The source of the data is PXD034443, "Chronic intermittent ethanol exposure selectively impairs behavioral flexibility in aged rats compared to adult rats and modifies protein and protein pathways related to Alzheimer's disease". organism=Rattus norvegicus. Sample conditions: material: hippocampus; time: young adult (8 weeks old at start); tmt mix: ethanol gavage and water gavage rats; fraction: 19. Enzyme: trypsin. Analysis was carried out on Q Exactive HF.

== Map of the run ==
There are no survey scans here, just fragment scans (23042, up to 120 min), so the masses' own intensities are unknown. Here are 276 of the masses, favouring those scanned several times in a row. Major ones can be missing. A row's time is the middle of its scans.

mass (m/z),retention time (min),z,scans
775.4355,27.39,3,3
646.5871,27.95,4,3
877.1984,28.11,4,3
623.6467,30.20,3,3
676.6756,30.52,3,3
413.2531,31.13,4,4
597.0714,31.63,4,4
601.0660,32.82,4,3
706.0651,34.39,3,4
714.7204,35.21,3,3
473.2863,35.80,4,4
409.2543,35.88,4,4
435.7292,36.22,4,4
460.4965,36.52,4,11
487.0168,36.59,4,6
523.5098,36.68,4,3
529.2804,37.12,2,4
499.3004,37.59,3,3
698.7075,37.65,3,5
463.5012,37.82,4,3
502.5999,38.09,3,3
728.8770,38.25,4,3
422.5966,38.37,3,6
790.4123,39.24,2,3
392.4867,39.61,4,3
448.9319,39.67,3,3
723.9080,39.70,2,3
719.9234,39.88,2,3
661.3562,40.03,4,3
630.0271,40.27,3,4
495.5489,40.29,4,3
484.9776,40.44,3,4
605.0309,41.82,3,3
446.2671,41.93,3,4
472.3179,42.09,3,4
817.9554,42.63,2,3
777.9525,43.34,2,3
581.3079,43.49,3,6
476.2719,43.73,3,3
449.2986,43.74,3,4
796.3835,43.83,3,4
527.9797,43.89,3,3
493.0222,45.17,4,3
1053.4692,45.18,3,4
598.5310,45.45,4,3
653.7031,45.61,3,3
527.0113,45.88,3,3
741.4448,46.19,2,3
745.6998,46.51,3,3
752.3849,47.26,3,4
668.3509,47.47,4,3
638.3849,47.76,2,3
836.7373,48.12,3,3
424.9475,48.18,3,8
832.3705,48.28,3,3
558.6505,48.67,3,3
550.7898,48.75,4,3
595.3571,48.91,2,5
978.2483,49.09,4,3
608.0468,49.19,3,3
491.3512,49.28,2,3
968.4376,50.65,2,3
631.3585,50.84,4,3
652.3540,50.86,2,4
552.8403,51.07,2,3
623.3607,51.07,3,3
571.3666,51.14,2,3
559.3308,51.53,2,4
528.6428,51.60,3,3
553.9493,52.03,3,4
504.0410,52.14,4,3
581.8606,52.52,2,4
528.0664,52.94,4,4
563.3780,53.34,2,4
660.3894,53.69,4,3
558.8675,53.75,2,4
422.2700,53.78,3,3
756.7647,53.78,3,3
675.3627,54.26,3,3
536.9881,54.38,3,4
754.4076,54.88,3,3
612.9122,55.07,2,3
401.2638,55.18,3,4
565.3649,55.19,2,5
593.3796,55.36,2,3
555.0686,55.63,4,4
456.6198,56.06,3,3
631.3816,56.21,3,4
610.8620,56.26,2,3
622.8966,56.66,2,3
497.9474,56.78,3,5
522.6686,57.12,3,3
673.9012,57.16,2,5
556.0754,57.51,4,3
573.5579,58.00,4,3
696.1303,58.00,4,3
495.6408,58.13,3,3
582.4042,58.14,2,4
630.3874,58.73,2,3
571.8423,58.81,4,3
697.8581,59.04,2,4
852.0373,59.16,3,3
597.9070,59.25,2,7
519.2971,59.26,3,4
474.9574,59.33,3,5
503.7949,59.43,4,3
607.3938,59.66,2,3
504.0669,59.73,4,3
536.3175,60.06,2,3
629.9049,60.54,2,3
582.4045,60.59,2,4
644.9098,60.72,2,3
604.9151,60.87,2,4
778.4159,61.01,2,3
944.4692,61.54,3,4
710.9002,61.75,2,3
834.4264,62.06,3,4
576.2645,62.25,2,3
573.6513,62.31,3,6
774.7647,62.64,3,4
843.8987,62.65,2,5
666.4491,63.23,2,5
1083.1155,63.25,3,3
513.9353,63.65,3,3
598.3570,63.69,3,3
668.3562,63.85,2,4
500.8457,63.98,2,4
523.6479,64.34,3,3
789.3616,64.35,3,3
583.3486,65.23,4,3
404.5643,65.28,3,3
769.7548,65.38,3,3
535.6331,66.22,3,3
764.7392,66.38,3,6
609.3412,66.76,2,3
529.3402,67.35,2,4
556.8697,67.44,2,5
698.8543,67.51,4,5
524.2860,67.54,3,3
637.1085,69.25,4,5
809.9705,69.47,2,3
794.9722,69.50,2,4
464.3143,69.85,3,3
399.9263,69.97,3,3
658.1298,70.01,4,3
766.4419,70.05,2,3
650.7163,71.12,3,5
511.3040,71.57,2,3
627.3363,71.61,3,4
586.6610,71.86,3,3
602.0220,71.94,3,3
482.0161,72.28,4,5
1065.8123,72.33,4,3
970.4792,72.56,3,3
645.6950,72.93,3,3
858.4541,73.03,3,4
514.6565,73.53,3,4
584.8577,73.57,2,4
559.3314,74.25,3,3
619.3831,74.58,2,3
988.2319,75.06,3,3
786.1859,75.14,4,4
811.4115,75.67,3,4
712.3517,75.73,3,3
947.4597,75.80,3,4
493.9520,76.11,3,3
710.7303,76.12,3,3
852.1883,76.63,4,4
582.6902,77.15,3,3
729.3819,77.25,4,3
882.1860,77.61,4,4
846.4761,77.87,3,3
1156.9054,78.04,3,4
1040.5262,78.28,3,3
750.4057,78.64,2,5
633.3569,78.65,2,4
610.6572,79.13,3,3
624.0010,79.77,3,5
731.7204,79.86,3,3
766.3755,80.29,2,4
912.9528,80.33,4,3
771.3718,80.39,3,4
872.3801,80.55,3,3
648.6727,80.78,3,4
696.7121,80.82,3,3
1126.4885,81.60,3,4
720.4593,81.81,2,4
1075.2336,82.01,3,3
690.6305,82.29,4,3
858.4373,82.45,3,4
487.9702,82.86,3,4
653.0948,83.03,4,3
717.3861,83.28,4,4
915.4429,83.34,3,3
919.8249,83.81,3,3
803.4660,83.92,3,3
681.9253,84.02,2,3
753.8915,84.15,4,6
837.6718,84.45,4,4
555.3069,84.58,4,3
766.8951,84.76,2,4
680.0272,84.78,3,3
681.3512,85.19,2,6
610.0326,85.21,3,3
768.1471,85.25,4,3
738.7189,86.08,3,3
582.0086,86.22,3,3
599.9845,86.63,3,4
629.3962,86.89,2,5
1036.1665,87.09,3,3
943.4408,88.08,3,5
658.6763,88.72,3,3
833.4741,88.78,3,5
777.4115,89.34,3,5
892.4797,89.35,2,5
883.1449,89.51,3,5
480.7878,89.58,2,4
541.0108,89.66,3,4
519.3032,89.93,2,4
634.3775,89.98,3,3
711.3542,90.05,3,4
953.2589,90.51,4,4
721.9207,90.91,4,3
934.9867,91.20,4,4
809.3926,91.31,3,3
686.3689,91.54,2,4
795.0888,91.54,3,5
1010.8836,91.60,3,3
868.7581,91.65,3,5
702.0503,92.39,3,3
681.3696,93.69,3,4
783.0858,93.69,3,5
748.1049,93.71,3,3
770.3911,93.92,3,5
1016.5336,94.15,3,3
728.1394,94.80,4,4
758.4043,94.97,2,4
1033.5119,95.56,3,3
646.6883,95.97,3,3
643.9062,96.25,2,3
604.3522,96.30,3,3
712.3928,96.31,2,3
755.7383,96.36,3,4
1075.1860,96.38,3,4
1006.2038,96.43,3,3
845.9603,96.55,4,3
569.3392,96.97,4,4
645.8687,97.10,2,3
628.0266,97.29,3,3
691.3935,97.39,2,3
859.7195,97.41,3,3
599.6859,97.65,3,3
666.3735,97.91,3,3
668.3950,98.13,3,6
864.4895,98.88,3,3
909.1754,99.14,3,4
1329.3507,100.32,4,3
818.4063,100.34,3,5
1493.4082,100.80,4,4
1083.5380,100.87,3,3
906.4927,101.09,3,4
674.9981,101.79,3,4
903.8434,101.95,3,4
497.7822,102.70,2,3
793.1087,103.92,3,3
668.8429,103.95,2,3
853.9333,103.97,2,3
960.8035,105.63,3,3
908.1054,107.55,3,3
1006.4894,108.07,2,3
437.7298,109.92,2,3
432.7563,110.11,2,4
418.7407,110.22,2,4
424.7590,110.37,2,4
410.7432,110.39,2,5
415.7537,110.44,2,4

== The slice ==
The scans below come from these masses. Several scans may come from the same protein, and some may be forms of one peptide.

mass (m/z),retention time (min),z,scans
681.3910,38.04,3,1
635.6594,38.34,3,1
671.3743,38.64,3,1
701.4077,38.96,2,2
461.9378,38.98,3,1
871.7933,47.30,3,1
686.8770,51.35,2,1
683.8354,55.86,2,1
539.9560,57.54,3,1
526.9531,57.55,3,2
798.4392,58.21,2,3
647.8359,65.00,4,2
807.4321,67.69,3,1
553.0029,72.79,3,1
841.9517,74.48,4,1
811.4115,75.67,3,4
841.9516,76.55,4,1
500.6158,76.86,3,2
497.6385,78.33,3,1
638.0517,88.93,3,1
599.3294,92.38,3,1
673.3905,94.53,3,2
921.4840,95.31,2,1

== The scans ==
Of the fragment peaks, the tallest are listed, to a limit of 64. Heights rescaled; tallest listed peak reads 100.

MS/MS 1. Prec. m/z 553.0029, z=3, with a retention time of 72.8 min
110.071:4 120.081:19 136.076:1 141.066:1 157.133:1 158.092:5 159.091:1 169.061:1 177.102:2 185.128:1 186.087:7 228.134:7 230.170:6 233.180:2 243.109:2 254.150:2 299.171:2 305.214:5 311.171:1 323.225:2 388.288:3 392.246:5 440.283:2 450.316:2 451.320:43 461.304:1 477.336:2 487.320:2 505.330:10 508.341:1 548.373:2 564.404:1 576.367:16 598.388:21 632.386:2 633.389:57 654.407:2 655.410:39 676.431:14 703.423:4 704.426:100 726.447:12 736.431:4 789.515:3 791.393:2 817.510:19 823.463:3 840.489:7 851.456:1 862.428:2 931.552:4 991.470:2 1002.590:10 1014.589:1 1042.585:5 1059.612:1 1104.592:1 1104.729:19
Interpretation: (tmtpro)-SLAGALNAGFK(tmtpro)
Conf.: 0.99
Protein: Glial fibrillary acidic protein (Gfap, P47819)
Fragment matches: 120.081 Imm-F, 157.133 LA-CO internal, 158.092 NA-CO internal, 185.128 LA internal, 186.087 NA internal, 228.134 LN internal, 243.109 NAG internal, 299.171 ALN internal, 305.214 cleaved tag, 392.246 b1+, 451.320 y1+, 477.336 a2+, 487.320 b2-H2O+, 505.330 b2+, 548.373 a3+, 576.367 b3+, 598.388 y2+, 633.389 b4+, 655.410 y3+, 676.431 a5+, 704.426 b5+, 726.447 y4+, 789.515 a6+, 817.510 b6+, 823.463 y5-NH3+, 840.489 y5+, 931.552 b7+, 1002.590 b8+, 1042.585 b9-NH3+, 1059.612 b9+

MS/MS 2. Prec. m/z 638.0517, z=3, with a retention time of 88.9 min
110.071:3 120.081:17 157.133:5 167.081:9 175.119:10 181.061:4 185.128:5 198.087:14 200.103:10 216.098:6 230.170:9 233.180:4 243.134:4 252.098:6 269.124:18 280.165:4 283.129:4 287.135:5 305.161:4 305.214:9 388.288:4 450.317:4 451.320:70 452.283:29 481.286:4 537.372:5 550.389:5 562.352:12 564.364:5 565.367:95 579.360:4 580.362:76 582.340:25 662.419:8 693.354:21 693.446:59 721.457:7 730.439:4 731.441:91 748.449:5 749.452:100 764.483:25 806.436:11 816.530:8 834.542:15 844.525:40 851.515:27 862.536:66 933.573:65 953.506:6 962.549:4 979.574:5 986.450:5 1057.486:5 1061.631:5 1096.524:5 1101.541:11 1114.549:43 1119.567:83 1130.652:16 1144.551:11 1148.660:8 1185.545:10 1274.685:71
Interpretation: (tmtpro)-FLPSLAQSALEK(tmtpro)
Conf.: 0.99
Protein: von Willebrand factor A domain-containing protein 8 (Vwa8, A0A0G2K3W1)
Fragment matches: 120.081 Imm-F, 157.133 LA-CO internal, 185.128 LA internal, 198.087 QS-H2O internal, 200.103 AQ internal, 216.098 QS internal, 243.134 LE internal, 269.124 AQS-H2O internal, 287.135 AQS internal, 305.214 cleaved tag, 451.320 y1+, 452.283 b1+, 481.286 y6-H2O++, 537.372 a2+, 562.352 y2-H2O+, 565.367 b2+, 580.362 y2+, 662.419 b3+, 693.446 y3+, 721.457 a4+, 731.441 b4-H2O+, 749.452 b4+, 764.483 y4+, 834.542 a5+, 844.525 b5-H2O+, 851.515 y5+, 862.536 b5+, 933.573 b6+, 962.549 y6-NH3+, 979.574 y6+, 1061.631 b7+, 1130.652 b8-H2O+, 1148.660 b8+

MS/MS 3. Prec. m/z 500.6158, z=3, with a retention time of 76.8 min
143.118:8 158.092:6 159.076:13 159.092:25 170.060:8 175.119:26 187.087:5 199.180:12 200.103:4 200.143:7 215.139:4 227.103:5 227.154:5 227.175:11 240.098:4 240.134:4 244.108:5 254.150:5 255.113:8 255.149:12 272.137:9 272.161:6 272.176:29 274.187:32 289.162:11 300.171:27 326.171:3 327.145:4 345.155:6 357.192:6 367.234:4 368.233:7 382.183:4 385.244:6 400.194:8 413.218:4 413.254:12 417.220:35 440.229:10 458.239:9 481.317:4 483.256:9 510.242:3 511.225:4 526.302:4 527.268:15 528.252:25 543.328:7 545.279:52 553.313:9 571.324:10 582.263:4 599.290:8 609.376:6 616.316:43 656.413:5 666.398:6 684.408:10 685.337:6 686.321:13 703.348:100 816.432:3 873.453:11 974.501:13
Interpretation: no reliable match

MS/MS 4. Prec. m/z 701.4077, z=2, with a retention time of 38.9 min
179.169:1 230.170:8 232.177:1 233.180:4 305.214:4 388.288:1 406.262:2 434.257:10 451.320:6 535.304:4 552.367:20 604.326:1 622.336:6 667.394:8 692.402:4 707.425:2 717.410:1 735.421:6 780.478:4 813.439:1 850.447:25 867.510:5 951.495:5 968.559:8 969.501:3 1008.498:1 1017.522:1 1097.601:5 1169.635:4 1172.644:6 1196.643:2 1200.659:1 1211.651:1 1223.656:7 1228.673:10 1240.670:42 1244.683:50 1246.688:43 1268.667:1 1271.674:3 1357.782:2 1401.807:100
Interpretation: (tmtpro)-ETSLDTK(tmtpro)
Conf.: 0.99
Protein: Glial fibrillary acidic protein (Gfap, P47819)
Fragment matches: 305.214 cleaved tag, 406.262 a1+, 434.257 b1+, 451.320 y1+, 535.304 b2+, 552.367 y2+, 604.326 b3-H2O+, 622.336 b3+, 667.394 y3+, 692.402 precursor-H2O++, 707.425 a4+, 717.410 b4-H2O+, 735.421 b4+, 780.478 y4+, 850.447 b5+, 867.510 y5+, 951.495 b6+, 968.559 y6+, 1401.807 precursor+

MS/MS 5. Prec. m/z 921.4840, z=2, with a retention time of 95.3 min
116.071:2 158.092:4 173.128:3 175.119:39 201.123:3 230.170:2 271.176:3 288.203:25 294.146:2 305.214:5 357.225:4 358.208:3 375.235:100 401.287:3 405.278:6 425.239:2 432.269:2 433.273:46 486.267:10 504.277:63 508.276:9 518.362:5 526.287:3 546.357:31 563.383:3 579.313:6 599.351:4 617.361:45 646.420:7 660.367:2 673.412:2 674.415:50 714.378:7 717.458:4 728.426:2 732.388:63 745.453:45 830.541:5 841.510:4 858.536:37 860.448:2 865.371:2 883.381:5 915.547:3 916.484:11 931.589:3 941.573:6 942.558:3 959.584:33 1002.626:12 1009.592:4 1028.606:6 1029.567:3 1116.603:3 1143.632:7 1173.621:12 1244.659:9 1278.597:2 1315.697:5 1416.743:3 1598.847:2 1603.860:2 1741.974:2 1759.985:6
Interpretation: (tmtpro)-QLQALTC(triox)DLESLR
Conf.: 0.90
Protein: Glial fibrillary acidic protein (Gfap, P47819)
Fragment matches: 158.092 y1-NH3+, 173.128 SL-CO internal, 175.119 y1+, 201.123 SL internal, 271.176 y2-NH3+, 288.203 y2+, 305.214 cleaved tag, 357.225 y3-H2O+, 358.208 y3-NH3+, 375.235 y3+, 405.278 a1+, 433.273 b1+, 486.267 y4-H2O+, 504.277 y4+, 518.362 a2+, 546.357 b2+, 599.351 y5-H2O+, 617.361 y5+, 646.420 a3+, 674.415 b3+, 714.378 y6-H2O+, 717.458 a4+, 728.426 b4-NH3+, 732.388 y6+, 745.453 b4+, 830.541 a5+, 841.510 b5-NH3+, 858.536 b5+, 865.371 y7-H2O+, 883.381 y7+, 931.589 a6+, 941.573 b6-H2O+, 942.558 b6-NH3+, 959.584 b6+, 1278.597 y11-H2O+

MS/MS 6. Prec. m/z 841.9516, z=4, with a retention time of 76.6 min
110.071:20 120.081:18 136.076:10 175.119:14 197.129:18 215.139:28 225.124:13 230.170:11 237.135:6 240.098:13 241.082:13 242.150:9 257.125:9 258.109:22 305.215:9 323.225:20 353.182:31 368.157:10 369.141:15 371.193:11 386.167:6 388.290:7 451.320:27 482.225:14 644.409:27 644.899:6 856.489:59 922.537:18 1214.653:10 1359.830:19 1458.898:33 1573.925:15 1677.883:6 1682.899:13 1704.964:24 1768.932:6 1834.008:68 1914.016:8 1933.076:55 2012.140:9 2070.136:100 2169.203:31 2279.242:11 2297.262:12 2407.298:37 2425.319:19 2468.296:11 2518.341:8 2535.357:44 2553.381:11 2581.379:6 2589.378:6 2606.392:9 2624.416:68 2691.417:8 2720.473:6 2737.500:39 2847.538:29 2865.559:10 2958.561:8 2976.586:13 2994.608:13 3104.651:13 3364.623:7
Interpretation: ELQEQLAQQQVHVEMDVAK(tmtpro)PDLTAALR
Conf.: 0.95
Alternative assignments: EQLEQLAQQQVHVEMDVAK(tmtpro)PDLTAALR, probability 0.05
These differ by one swap of neighbours.
Protein: Glial fibrillary acidic protein (Gfap, P47819)
Fragment matches for the first candidate: 110.071 Imm-H, 175.119 y1+, 215.139 a2+, 225.124 b2-H2O+, 237.135 VH internal, 240.098 QE-H2O internal, 242.150 LQ internal, 257.125 QQ internal, 258.109 QE internal, 305.215 cleaved tag, 353.182 b3-H2O+, 368.157 QEQ-H2O internal, 371.193 b3+, 386.167 QEQ internal, 482.225 b4-H2O+, 644.409 y6+, 644.899 y9++, 856.489 y8+, 1359.830 y10+, 1458.898 y11+, 1573.925 y12+, 1682.899 precursor++, 1704.964 y13+, 1834.008 y14+, 1933.076 y15+, 2070.136 y16+, 2169.203 y17+, 2279.242 y18-H2O+, 2297.262 y18+, 2407.298 y19-H2O+, 2425.319 y19+, 2535.357 y20-H2O+, 2553.381 y20+, 2624.416 y21+, 2720.473 y22-NH3+, 2737.500 y22+, 2847.538 y23-H2O+, 2865.559 y23+, 2976.586 y24-H2O+, 2994.608 y24+, 3104.651 y25-H2O+

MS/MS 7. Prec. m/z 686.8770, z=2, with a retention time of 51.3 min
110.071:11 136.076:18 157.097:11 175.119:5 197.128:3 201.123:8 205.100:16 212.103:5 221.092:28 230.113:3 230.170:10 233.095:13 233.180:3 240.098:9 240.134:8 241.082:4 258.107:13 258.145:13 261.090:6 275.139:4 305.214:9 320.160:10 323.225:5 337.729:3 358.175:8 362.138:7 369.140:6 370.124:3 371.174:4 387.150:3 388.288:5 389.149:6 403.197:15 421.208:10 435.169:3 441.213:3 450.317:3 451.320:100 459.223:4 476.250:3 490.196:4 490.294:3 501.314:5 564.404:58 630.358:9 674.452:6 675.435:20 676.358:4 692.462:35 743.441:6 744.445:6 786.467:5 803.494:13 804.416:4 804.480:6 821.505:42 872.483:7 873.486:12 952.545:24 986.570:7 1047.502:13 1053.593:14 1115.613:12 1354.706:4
Interpretation: YGVTMEQIK(tmtpro)
Conf.: 0.99
Protein: LysM and putative peptidoglycan-binding domain-containing protein 1 (Lysmd1, Q5HZA4)
Fragment matches: 136.076 Imm-Y, 157.097 GV internal, 201.123 VT internal, 205.100 TM-CO internal, 221.092 b2+, 230.113 EQ-CO internal, 233.095 TM internal, 240.098 EQ-H2O internal, 240.134 GVT-H2O internal, 258.107 EQ internal, 258.145 GVT internal, 261.090 ME internal, 305.214 cleaved tag, 320.160 b3+, 362.138 TME internal, 389.149 MEQ internal, 403.197 b4-H2O+, 421.208 b4+, 451.320 y1+, 490.196 TMEQ internal, 564.404 y2+, 674.452 y3-H2O+, 675.435 y3-NH3+, 692.462 y3+, 803.494 y4-H2O+, 804.480 y4-NH3+, 821.505 y4+, 952.545 y5+, 1053.593 y6+

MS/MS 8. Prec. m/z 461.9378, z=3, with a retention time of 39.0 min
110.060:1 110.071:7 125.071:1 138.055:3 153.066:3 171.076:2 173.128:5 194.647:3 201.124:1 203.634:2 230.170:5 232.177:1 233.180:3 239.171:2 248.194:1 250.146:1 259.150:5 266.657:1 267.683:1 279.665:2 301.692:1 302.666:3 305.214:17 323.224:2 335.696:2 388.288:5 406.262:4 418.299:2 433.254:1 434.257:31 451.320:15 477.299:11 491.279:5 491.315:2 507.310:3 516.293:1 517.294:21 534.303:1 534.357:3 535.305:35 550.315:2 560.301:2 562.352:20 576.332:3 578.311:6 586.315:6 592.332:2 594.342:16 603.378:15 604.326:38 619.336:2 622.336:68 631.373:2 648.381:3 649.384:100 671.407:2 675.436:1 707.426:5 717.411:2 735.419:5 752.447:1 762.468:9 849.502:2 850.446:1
Against scan 4, the neutral mass is about 18.01 Da lighter. The peaks in common include scan 4's b1+, b2+, b3+, b4+, b5+ and y1+. Moved by the same mass: that scan's y2+ to 534.357, y3+ to 649.384, y4+ to 762.468, y5+ to 849.502.
Interpretation: (tmtpro)-ETSLDT(-h2o)K(tmtpro)
Conf.: 0.90
Protein: Glial fibrillary acidic protein (Gfap, P47819)
Fragment matches: 173.128 SL-CO internal, 201.124 SL internal, 267.683 y2++, 305.214 cleaved tag, 406.262 a1+, 434.257 b1+, 451.320 y1+, 507.310 a2+, 517.294 b2-H2O+, 534.357 y2+, 535.305 b2+, 594.342 a3+, 604.326 b3-H2O+, 622.336 b3+, 631.373 y3-H2O+, 649.384 y3+, 707.426 a4+, 717.411 b4-H2O+, 735.419 b4+, 762.468 y4+, 849.502 y5+, 850.446 b5+

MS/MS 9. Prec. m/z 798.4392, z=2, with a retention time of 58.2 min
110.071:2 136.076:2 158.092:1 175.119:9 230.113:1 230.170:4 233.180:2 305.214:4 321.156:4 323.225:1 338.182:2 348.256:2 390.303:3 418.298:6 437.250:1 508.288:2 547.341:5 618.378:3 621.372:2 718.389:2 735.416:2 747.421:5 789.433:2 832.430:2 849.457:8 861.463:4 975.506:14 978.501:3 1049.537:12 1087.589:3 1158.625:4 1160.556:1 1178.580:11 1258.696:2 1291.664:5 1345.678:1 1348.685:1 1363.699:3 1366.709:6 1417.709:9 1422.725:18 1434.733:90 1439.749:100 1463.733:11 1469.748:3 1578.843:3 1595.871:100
Interpretation: (tmtpro)-LEAENNLAVYR
Conf.: 0.99
Protein: Glial fibrillary acidic protein (Gfap, P47819)
Fragment matches: 136.076 Imm-Y, 158.092 y1-NH3+, 175.119 y1+, 305.214 cleaved tag, 321.156 y2-NH3+, 338.182 y2+, 390.303 a1+, 418.298 b1+, 437.250 y3+, 508.288 y4+, 547.341 b2+, 618.378 b3+, 621.372 y5+, 718.389 y6-NH3+, 735.416 y6+, 747.421 b4+, 789.433 precursor-H2O++, 832.430 y7-NH3+, 849.457 y7+, 861.463 b5+, 975.506 b6+, 978.501 y8+, 1049.537 y9+, 1178.580 y10+, 1258.696 b9+, 1595.871 precursor+

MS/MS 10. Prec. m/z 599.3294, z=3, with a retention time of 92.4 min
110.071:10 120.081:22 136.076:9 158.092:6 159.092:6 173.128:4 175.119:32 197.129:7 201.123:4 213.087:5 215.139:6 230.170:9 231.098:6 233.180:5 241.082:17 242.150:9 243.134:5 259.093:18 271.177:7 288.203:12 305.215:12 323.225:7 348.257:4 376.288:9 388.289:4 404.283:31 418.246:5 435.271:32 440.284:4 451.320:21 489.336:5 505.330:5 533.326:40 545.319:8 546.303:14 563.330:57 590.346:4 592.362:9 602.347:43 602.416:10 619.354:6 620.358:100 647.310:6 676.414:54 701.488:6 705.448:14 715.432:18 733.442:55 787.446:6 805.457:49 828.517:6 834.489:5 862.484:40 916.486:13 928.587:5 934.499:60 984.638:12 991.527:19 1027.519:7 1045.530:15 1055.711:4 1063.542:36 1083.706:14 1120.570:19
Interpretation: (tmtpro)-VESLEEEIQFLR
Conf.: 0.99
Protein: Glial fibrillary acidic protein (Gfap, P47819)
Fragment matches: 120.081 Imm-F, 158.092 y1-NH3+, 173.128 SL-CO internal, 175.119 y1+, 201.123 SL internal, 215.139 LE-CO internal, 231.098 EE-CO internal, 241.082 EE-H2O internal, 242.150 IQ internal, 243.134 LE internal, 259.093 EE internal, 271.177 y2-NH3+, 288.203 y2+, 305.215 cleaved tag, 376.288 a1+, 404.283 b1+, 418.246 y3-NH3+, 435.271 y3+, 505.330 a2+, 533.326 b2+, 545.319 y4-H2O+, 546.303 y4-NH3+, 563.330 y4+, 592.362 a3+, 602.347 b3-H2O+, 620.358 b3+, 676.414 y5+, 705.448 a4+, 715.432 b4-H2O+, 733.442 b4+, 787.446 y6-H2O+, 805.457 y6+, 834.489 a5+, 862.484 b5+, 916.486 y7-H2O+, 934.499 y7+, 991.527 b6+, 1045.530 y8-H2O+, 1063.542 y8+, 1120.570 b7+

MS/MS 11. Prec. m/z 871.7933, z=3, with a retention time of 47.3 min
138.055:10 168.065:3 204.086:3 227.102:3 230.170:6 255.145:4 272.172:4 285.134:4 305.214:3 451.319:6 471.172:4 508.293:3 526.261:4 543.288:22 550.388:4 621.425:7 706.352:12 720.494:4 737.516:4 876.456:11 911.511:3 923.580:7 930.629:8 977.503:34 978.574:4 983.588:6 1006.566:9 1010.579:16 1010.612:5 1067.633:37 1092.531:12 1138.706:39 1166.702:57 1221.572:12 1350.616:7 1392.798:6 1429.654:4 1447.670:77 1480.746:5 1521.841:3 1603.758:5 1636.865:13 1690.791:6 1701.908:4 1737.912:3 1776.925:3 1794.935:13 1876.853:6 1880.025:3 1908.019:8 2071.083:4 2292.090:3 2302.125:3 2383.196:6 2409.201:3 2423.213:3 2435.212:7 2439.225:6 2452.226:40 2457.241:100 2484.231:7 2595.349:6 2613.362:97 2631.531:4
Interpretation: (tmtpro)-K(tmtpro)GESGVPEEDTGLYPSSPR
Conf.: 0.99
Protein: LysM and putative peptidoglycan-binding domain-containing protein 1 (Lysmd1, Q5HZA4)
Fragment matches: 227.102 PE internal, 255.145 y2-NH3+, 272.172 y2+, 305.214 cleaved tag, 471.172 PEED internal, 526.261 y5-NH3+, 543.288 y5+, 706.352 y6+, 737.516 b1+, 876.456 y8+, 923.580 b3+, 977.503 y9+, 1010.612 b4+, 1067.633 b5+, 1092.531 y10+, 1138.706 a6+, 1166.702 b6+, 1221.572 y11+, 1350.616 y12+, 1392.798 b8+, 1429.654 y13-H2O+, 1447.670 y13+, 1521.841 b9+, 1603.758 y15+, 1636.865 b10+, 1690.791 y16+, 1737.912 b11+, 1776.925 b12-H2O+, 1794.935 b12+, 1876.853 y18+, 1880.025 a13+, 1908.019 b13+, 2071.083 b14+, 2613.362 precursor+

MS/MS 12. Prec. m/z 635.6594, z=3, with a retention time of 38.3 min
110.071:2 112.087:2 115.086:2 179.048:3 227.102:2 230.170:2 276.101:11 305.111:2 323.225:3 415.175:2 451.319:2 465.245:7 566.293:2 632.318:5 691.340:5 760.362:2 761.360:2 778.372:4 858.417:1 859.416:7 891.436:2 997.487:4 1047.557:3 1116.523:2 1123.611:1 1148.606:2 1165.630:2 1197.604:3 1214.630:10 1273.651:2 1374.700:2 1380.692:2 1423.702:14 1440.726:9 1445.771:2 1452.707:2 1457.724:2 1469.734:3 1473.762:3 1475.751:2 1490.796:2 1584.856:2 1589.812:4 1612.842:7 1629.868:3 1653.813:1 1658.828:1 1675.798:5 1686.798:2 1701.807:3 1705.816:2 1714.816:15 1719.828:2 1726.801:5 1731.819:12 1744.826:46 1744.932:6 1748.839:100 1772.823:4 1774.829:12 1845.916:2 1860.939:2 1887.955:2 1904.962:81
Interpretation: (tmtpro)-C(cam)PESLRPETVRPC(cam)
Conf.: 0.99
Protein: Thrombospondin type-1 domain-containing protein 7A (Thsd7a, F1MA97)
Fragment matches: 112.087 Imm-R-NH3, 179.048 y1+, 276.101 y2+, 415.175 y3-NH3+, 465.245 b1+, 632.318 y5+, 691.340 b3+, 760.362 b4-H2O+, 761.360 y6+, 778.372 b4+, 858.417 y7+, 997.487 y8-NH3+, 1047.557 b6+, 1197.604 y10-NH3+, 1214.630 y10+, 1273.651 b8+, 1374.700 b9+, 1423.702 y12-NH3+, 1440.726 y12+, 1445.771 a10+, 1473.762 b10+, 1612.842 b11-NH3+, 1629.868 b11+, 1904.962 precursor+

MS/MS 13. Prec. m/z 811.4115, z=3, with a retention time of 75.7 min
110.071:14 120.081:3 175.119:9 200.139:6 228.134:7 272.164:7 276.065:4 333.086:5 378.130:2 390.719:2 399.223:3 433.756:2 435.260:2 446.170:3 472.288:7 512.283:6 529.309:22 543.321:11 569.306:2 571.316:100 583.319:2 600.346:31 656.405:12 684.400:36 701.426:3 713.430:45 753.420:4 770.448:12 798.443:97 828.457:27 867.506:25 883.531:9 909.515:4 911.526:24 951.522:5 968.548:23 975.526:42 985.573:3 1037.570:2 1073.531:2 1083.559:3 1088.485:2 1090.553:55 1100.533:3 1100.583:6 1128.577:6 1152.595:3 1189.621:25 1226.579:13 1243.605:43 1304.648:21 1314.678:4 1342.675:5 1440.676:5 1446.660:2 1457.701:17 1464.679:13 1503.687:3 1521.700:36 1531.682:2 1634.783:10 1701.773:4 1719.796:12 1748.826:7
Interpretation: (tmtpro)-EHINLGC(cam)DVDFDIAGPSIR
Conf.: 0.99
Protein: Non-selective voltage-gated ion channel VDAC1 (Vdac1, Q9Z2L0)
Fragment matches: 110.071 Imm-H, 120.081 Imm-F, 175.119 y1+, 228.134 y4-NH3++, 276.065 C(cam)D internal, 333.086 GC(cam)D internal, 378.130 DFD internal, 390.719 b4-H2O++, 446.170 LGC(cam)D internal, 472.288 y4+, 512.283 y5-NH3+, 529.309 y5+, 543.321 a2+, 571.316 b2+, 583.319 y6-NH3+, 600.346 y6+, 656.405 a3+, 684.400 b3+, 713.430 y7+, 770.448 a4+, 798.443 b4+, 828.457 y8+, 883.531 a5+, 911.526 b5+, 951.522 b6-NH3+, 968.548 b6+, 975.526 y9+, 1073.531 y10-NH3+, 1090.553 y10+, 1100.583 a7+, 1128.577 b7+, 1189.621 y11+, 1226.579 b8-NH3+, 1243.605 b8+, 1304.648 y12+, 1314.678 a9+, 1342.675 b9+, 1440.676 b10-NH3+, 1446.660 y13-H2O+, 1457.701 b10+, 1464.679 y13+, 1503.687 y14-H2O+, 1521.700 y14+, 1634.783 y15+, 1701.773 b12-H2O+, 1719.796 b12+, 1748.826 y16+

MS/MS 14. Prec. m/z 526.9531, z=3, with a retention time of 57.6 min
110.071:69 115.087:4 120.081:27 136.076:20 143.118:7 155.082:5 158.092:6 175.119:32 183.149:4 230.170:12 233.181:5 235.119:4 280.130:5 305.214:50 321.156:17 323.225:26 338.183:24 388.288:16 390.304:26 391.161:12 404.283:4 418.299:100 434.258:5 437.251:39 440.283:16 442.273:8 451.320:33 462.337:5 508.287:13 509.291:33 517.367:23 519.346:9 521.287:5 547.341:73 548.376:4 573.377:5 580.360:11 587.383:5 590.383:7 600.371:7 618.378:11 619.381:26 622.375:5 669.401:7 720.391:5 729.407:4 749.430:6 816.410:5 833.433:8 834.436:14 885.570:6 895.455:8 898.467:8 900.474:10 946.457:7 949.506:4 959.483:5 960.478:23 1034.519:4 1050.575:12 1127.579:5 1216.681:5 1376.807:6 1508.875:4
Interpretation: (tmtpro)-LEAENN(-nh3)LAVYR
Conf.: 0.35
Alternative assignments: (tmtpro)-LEAEN(-nh3)NLAVYR, probability 0.35; something else, probability 0.30
Localization is not certain.
Protein: Glial fibrillary acidic protein (Gfap, P47819), if the peptide is right
Fragment matches for the first candidate: 136.076 Imm-Y, 158.092 y1-NH3+, 175.119 y1+, 305.214 cleaved tag, 321.156 y2-NH3+, 338.183 y2+, 390.304 a1+, 418.299 b1+, 437.251 y3+, 508.287 y4+, 519.346 a2+, 547.341 b2+, 590.383 a3+, 600.371 b3-H2O+, 618.378 b3+, 729.407 b4-H2O+

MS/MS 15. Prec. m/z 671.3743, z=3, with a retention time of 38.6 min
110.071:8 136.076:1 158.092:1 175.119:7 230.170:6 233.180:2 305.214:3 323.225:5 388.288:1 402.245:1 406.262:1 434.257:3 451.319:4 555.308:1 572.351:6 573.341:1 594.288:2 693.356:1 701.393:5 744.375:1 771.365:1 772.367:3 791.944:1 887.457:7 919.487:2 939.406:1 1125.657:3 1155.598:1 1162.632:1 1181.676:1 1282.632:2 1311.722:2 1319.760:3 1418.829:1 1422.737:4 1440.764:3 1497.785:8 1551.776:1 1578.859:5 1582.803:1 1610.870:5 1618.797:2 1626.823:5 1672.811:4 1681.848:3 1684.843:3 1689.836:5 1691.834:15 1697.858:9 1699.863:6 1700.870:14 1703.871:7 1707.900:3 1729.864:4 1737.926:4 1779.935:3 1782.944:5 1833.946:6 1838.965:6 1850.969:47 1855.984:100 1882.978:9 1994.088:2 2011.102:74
Interpretation: (tmtpro)-EC(cam)VK(tmtpro)GEEGIQVR
Conf.: 0.99
Protein: Thrombospondin type-1 domain-containing protein 7A (Thsd7a, F1MA97)
Fragment matches: 158.092 y1-NH3+, 175.119 y1+, 305.214 cleaved tag, 402.245 y3+, 406.262 a1+, 434.257 b1+, 572.351 y5+, 594.288 b2+, 693.356 b3+, 701.393 y6+, 887.457 y8+, 1125.657 b4+, 1311.722 b6+, 1319.760 y9+, 1418.829 y10+, 1440.764 b7+, 1497.785 b8+, 1578.859 y11+, 1610.870 b9+

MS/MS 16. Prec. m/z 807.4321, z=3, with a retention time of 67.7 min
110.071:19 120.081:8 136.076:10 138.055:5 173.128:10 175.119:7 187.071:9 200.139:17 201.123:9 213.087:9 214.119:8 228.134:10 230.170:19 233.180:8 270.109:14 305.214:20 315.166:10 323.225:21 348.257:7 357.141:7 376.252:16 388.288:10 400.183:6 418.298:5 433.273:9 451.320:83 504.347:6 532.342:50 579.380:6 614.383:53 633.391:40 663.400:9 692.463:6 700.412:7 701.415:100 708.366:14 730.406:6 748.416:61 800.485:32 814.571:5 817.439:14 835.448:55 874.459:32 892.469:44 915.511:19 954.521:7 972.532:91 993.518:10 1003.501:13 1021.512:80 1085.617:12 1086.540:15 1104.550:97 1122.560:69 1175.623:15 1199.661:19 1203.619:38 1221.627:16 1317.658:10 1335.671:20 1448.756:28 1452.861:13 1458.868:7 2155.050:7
Interpretation: (tmtpro)-AGVTDSGETVNIGDVSYK(tmtpro)
Conf.: 0.99
Protein: von Willebrand factor A domain-containing protein 8 (Vwa8, A0A0G2K3W1)
Fragment matches: 136.076 Imm-Y, 173.128 VT-CO internal, 187.071 GE internal, 200.139 NI-CO internal, 201.123 VT internal, 214.119 VN internal, 228.134 NI internal, 305.214 cleaved tag, 315.166 TVN internal, 348.257 a1+, 376.252 b1+, 400.183 NIGD internal, 433.273 b2+, 451.320 y1+, 504.347 a3+, 532.342 b3+, 614.383 y2+, 633.391 b4+, 701.415 y3+, 730.406 b5-H2O+, 748.416 b5+, 800.485 y4+, 817.439 b6-H2O+, 835.448 b6+, 874.459 b7-H2O+, 892.469 b7+, 915.511 y5+, 954.521 y6-H2O+, 972.532 y6+, 993.518 a8+, 1003.501 b8-H2O+, 1021.512 b8+, 1085.617 y7+, 1104.550 b9-H2O+, 1122.560 b9+, 1199.661 y8+, 1203.619 b10-H2O+, 1221.627 b10+, 1317.658 b11-H2O+, 1335.671 b11+, 1448.756 b12+

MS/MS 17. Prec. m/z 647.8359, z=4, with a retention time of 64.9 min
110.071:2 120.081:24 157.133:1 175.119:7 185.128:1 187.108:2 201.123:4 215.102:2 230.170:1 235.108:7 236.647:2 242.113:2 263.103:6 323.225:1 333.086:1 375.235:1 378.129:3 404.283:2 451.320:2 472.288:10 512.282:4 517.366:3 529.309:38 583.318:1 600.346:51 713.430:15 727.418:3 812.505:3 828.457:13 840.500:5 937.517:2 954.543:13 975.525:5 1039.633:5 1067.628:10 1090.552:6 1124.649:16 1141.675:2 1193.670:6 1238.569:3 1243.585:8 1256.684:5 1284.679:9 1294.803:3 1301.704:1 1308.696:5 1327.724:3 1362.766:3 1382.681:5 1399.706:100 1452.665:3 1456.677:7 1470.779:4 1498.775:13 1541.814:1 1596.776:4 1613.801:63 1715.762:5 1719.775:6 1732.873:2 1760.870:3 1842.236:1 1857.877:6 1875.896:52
Relative to scan 13, this peptide measures about 156.10 Da heavier. Shared peaks include that scan's y1+, y4+, y5+, y6+, y7+, y8+, y9+ and y10+. Moved by the same mass: that scan's b2+ to 727.418 (b3+ here), b3+ to 840.500 (b4+ here), b4+ to 954.543 (b5+ here), b5+ to 1067.628 (b6+ here), b6+ to 1124.649 (b7+ here).
Interpretation: (tmtpro)-REHINLGC(cam)DVDFDIAGPSIR
Conf.: 0.99
Protein: Non-selective voltage-gated ion channel VDAC1 (Vdac1, Q9Z2L0)
Fragment matches: 110.071 Imm-H, 120.081 Imm-F, 157.133 IA-CO internal, 175.119 y1+, 185.128 IA internal, 187.108 DV-CO internal, 201.123 SI internal, 215.102 DV internal, 235.108 DF-CO internal, 236.647 y4++, 242.113 GPS internal, 263.103 DF internal, 333.086 GC(cam)D internal, 375.235 y3+, 378.129 DFD internal, 472.288 y4+, 512.282 y5-NH3+, 529.309 y5+, 583.318 y6-NH3+, 600.346 y6+, 713.430 y7+, 727.418 b3+, 812.505 a4+, 828.457 y8+, 840.500 b4+, 937.517 b5-NH3+, 954.543 b5+, 975.525 y9+, 1039.633 a6+, 1067.628 b6+, 1090.552 y10+, 1124.649 b7+, 1256.684 a8+, 1284.679 b8+, 1382.681 b9-NH3+, 1399.706 b9+, 1470.779 a10+, 1498.775 b10+, 1596.776 b11-NH3+, 1613.801 b11+, 1732.873 a12+, 1760.870 b12+, 1857.877 b13-H2O+, 1875.896 b13+

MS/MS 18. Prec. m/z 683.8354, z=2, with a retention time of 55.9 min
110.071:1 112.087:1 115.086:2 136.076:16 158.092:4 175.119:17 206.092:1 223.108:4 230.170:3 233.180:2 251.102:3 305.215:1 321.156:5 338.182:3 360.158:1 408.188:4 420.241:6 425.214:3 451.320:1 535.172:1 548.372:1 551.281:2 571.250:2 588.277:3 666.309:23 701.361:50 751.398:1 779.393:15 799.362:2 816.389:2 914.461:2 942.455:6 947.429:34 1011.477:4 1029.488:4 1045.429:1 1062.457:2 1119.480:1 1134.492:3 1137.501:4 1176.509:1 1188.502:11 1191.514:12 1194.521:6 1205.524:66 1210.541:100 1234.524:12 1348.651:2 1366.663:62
Interpretation: (tmtpro)-DMDLYSYR
Conf.: 0.99
Protein: Methylmalonate-semialdehyde/malonate-semialdehyde dehydrogenase [acylating], mitochondrial (Aldh6a1, Q02253)
Fragment matches: 112.087 Imm-R-NH3, 136.076 Imm-Y, 158.092 y1-NH3+, 175.119 y1+, 305.215 cleaved tag, 321.156 y2-NH3+, 338.182 y2+, 360.158 MDL internal, 408.188 y3-NH3+, 420.241 b1+, 425.214 y3+, 551.281 b2+, 571.250 y4-NH3+, 588.277 y4+, 666.309 b3+, 701.361 y5+, 751.398 a4+, 779.393 b4+, 799.362 y6-NH3+, 816.389 y6+, 914.461 a5+, 942.455 b5+, 947.429 y7+, 1011.477 b6-H2O+, 1029.488 b6+, 1366.663 precursor+

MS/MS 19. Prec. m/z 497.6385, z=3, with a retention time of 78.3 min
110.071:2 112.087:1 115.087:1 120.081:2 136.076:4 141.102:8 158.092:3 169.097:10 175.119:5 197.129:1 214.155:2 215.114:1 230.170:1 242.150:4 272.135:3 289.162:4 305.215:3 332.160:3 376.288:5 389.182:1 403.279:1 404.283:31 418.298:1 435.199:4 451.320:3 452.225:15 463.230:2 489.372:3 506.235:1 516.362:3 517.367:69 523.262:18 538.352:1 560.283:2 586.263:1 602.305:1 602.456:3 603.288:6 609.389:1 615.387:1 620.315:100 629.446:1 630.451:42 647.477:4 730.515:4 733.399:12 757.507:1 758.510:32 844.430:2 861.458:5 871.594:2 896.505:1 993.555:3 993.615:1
Interpretation: (tmtpro)-VIIQLPAYGGR
Conf.: 0.99
Protein: Thrombospondin type-1 domain-containing protein 7A (Thsd7a, F1MA97)
Fragment matches: 112.087 Imm-R-NH3, 136.076 Imm-Y, 141.102 PA-CO internal, 158.092 y1-NH3+, 169.097 PA internal, 175.119 y1+, 214.155 IQ-CO internal, 215.114 y2-NH3+, 242.150 IQ internal, 272.135 y3-NH3+, 289.162 y3+, 305.215 cleaved tag, 332.160 PAY internal, 376.288 a1+, 389.182 PAYG internal, 404.283 b1+, 435.199 y4-NH3+, 452.225 y4+, 489.372 a2+, 506.235 y5-NH3+, 517.367 b2+, 523.262 y5+, 602.456 a3+, 603.288 y6-NH3+, 620.315 y6+, 630.451 b3+, 730.515 a4+, 733.399 y7+, 758.510 b4+, 844.430 y8-NH3+, 861.458 y8+, 871.594 b5+

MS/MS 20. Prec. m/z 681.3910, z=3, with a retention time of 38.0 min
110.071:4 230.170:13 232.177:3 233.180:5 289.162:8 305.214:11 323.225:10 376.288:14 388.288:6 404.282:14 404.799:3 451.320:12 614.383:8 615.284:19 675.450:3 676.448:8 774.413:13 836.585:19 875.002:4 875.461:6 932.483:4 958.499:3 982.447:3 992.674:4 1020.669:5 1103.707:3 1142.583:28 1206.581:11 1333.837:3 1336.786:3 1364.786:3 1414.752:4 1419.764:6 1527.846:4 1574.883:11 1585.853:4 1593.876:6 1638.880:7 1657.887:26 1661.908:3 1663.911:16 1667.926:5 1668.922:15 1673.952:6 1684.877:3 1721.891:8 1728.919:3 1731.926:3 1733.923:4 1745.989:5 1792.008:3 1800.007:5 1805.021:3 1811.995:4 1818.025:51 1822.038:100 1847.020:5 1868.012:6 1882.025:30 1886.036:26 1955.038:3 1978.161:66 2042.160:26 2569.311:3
Interpretation: (tmtpro)-VK(tmtpro)PSM(ox)TC(cam)YK(tmtpro)
Conf.: 0.99
Protein: Methylmalonate-semialdehyde/malonate-semialdehyde dehydrogenase [acylating], mitochondrial (Aldh6a1, Q02253)
Fragment matches: 305.214 cleaved tag, 376.288 a1+, 404.282 b1+, 451.320 y1+, 614.383 y2+, 774.413 y3+, 836.585 b2+, 875.461 y4+, 958.499 y5-CH4SO+, 992.674 a4+, 1020.669 b4+, 1103.707 b5-CH4SO+, 1142.583 y7-CH4SO+, 1206.581 y7+, 1364.786 b7-CH4SO+, 1527.846 b8-CH4SO+, 1574.883 y8-CH4SO+, 1638.880 y8+, 2042.160 precursor+

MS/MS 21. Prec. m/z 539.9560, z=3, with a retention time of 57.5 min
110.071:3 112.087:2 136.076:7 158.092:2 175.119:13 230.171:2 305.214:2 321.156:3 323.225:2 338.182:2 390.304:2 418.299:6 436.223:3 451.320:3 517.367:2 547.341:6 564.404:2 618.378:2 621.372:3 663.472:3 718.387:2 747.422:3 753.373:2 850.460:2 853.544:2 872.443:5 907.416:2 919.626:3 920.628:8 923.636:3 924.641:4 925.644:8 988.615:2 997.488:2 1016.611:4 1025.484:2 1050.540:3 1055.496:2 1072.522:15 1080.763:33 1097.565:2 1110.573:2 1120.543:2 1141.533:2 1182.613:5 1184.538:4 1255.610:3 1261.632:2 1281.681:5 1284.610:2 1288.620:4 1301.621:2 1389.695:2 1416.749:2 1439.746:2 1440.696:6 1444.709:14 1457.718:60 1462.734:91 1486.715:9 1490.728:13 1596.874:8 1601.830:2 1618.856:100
Interpretation: unassigned

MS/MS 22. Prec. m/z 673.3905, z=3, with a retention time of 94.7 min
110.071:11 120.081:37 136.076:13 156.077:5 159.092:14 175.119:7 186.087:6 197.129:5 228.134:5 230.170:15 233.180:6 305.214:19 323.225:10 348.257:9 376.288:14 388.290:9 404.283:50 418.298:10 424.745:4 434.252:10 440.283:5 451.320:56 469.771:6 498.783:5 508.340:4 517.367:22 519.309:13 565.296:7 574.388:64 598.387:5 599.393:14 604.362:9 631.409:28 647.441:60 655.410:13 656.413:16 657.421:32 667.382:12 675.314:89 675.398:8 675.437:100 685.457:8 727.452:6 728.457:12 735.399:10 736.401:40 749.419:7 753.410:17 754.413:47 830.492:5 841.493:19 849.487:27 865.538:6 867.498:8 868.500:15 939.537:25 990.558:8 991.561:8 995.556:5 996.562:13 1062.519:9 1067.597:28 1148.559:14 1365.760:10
Against scan 1, this peptide measures about 361.16 Da heavier. The peaks in common include scan 1's y1+, y2+ and y3+. Moved by the same mass: that scan's b1+ to 753.410 (b4+ here).
Interpretation: (tmtpro)-VDFSLAGALNAGFK(tmtpro)
Conf.: 0.90
Protein: Glial fibrillary acidic protein (Gfap, P47819)
Fragment matches: 120.081 Imm-F, 305.214 cleaved tag, 376.288 a1+, 404.283 b1+, 451.320 y1+, 519.309 b2+, 598.387 y2+, 655.410 y3+, 667.382 precursor-H2O+++, 735.399 b4-H2O+, 753.410 b4+

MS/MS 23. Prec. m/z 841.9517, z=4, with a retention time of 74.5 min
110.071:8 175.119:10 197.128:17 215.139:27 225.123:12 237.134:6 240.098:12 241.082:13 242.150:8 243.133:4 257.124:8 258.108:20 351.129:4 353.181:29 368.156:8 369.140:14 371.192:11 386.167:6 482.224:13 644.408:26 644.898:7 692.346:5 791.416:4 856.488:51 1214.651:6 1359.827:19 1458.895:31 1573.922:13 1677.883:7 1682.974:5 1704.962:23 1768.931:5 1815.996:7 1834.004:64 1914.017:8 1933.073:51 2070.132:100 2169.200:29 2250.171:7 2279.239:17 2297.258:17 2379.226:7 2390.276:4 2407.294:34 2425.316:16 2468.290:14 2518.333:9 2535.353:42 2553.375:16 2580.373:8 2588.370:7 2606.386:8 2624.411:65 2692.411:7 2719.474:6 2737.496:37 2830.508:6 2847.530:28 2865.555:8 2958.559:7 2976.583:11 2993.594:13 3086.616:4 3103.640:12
Same precursor as scan 6, but 2 min earlier. Shared peaks include that scan's y16+, y17+, y18+, y19+, y20+, y21+, y22+ and y23+.
Interpretation: ELQEQLAQQQVHVEMDVAK(tmtpro)PDLTAALR
Conf.: 0.99
Protein: Glial fibrillary acidic protein (Gfap, P47819)
Fragment matches: 110.071 Imm-H, 175.119 y1+, 215.139 a2+, 225.123 b2-H2O+, 237.134 VH internal, 240.098 QE-H2O internal, 242.150 LQ internal, 243.133 b2+, 257.124 QQ internal, 258.108 QE internal, 353.181 b3-H2O+, 368.156 QEQ-H2O internal, 371.192 b3+, 386.167 QEQ internal, 482.224 b4-H2O+, 644.408 y6+, 644.898 y9++, 856.488 y8+, 1359.827 y10+, 1458.895 y11+, 1573.922 y12+, 1704.962 y13+, 1815.996 y14-H2O+, 1834.004 y14+, 1933.073 y15+, 2070.132 y16+, 2169.200 y17+, 2279.239 y18-H2O+, 2297.258 y18+, 2407.294 y19-H2O+, 2425.316 y19+, 2535.353 y20-H2O+, 2553.375 y20+, 2624.411 y21+, 2719.474 y22-H2O+, 2737.496 y22+, 2847.530 y23-H2O+, 2865.555 y23+, 2976.583 y24-H2O+

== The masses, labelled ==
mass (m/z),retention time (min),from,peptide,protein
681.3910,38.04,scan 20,(tmtpro)-VK(tmtpro)PSM(ox)TC(cam)YK(tmtpro),Aldh6a1
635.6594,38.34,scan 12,(tmtpro)-C(cam)PESLRPETVRPC(cam),Thsd7a
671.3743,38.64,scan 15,(tmtpro)-EC(cam)VK(tmtpro)GEEGIQVR,Thsd7a
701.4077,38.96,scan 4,(tmtpro)-ETSLDTK(tmtpro),Gfap
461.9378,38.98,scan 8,(tmtpro)-ETSLDT(-h2o)K(tmtpro),Gfap
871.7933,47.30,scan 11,(tmtpro)-K(tmtpro)GESGVPEEDTGLYPSSPR,Lysmd1
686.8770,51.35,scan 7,YGVTMEQIK(tmtpro),Lysmd1
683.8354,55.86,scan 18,(tmtpro)-DMDLYSYR,Aldh6a1
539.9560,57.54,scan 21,unassigned,-
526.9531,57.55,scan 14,(tmtpro)-LEAENN(-nh3)LAVYR (only a guess),"Gfap, if the peptide is right"
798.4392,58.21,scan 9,(tmtpro)-LEAENNLAVYR,Gfap
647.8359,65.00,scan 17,(tmtpro)-REHINLGC(cam)DVDFDIAGPSIR,Vdac1
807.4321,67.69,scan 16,(tmtpro)-AGVTDSGETVNIGDVSYK(tmtpro),Vwa8
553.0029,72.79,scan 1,(tmtpro)-SLAGALNAGFK(tmtpro),Gfap
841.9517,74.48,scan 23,ELQEQLAQQQVHVEMDVAK(tmtpro)PDLTAALR,Gfap
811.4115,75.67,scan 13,(tmtpro)-EHINLGC(cam)DVDFDIAGPSIR,Vdac1
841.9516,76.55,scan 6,ELQEQLAQQQVHVEMDVAK(tmtpro)PDLTAALR,Gfap
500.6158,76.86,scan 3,unassigned,-
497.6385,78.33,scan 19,(tmtpro)-VIIQLPAYGGR,Thsd7a
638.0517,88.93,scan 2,(tmtpro)-FLPSLAQSALEK(tmtpro),Vwa8
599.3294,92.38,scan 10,(tmtpro)-VESLEEEIQFLR,Gfap
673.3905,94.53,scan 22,(tmtpro)-VDFSLAGALNAGFK(tmtpro),Gfap
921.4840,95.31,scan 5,(tmtpro)-QLQALTC(triox)DLESLR,Gfap

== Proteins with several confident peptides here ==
- Scans 1, 4, 5, 6, 8, 9, 10, 22 and 23: 7 peptides of Glial fibrillary acidic protein (Gfap, P47819). These scans cover residues 48-61, 161-171, 188-199, 208-234, 286-298 and 389-395 of its 430 residues. Scan 14 may belong here too.
- Scans 2 and 16: 2 peptides of von Willebrand factor A domain-containing protein 8 (Vwa8, A0A0G2K3W1). These scans cover residues 48-65 and 688-699 of its 1905 residues.
- Scans 7 and 11: 2 peptides of LysM and putative peptidoglycan-binding domain-containing protein 1 (Lysmd1, Q5HZA4). These scans cover residues 57-65 and 178-196 of its 227 residues.
- Scans 12, 15 and 19: 3 peptides of Thrombospondin type-1 domain-containing protein 7A (Thsd7a, F1MA97). These scans cover residues 134-145, 741-753 and 791-801 of its 1645 residues.
- Scans 13 and 17: 2 peptides of Non-selective voltage-gated ion channel VDAC1 (Vdac1, Q9Z2L0). These scans cover residues 120-139 of its 283 residues.
- Scans 18 and 20: 2 peptides of Methylmalonate-semialdehyde/malonate-semialdehyde dehydrogenase [acylating], mitochondrial (Aldh6a1, Q02253). These scans cover residues 166-173 and 407-415 of its 535 residues.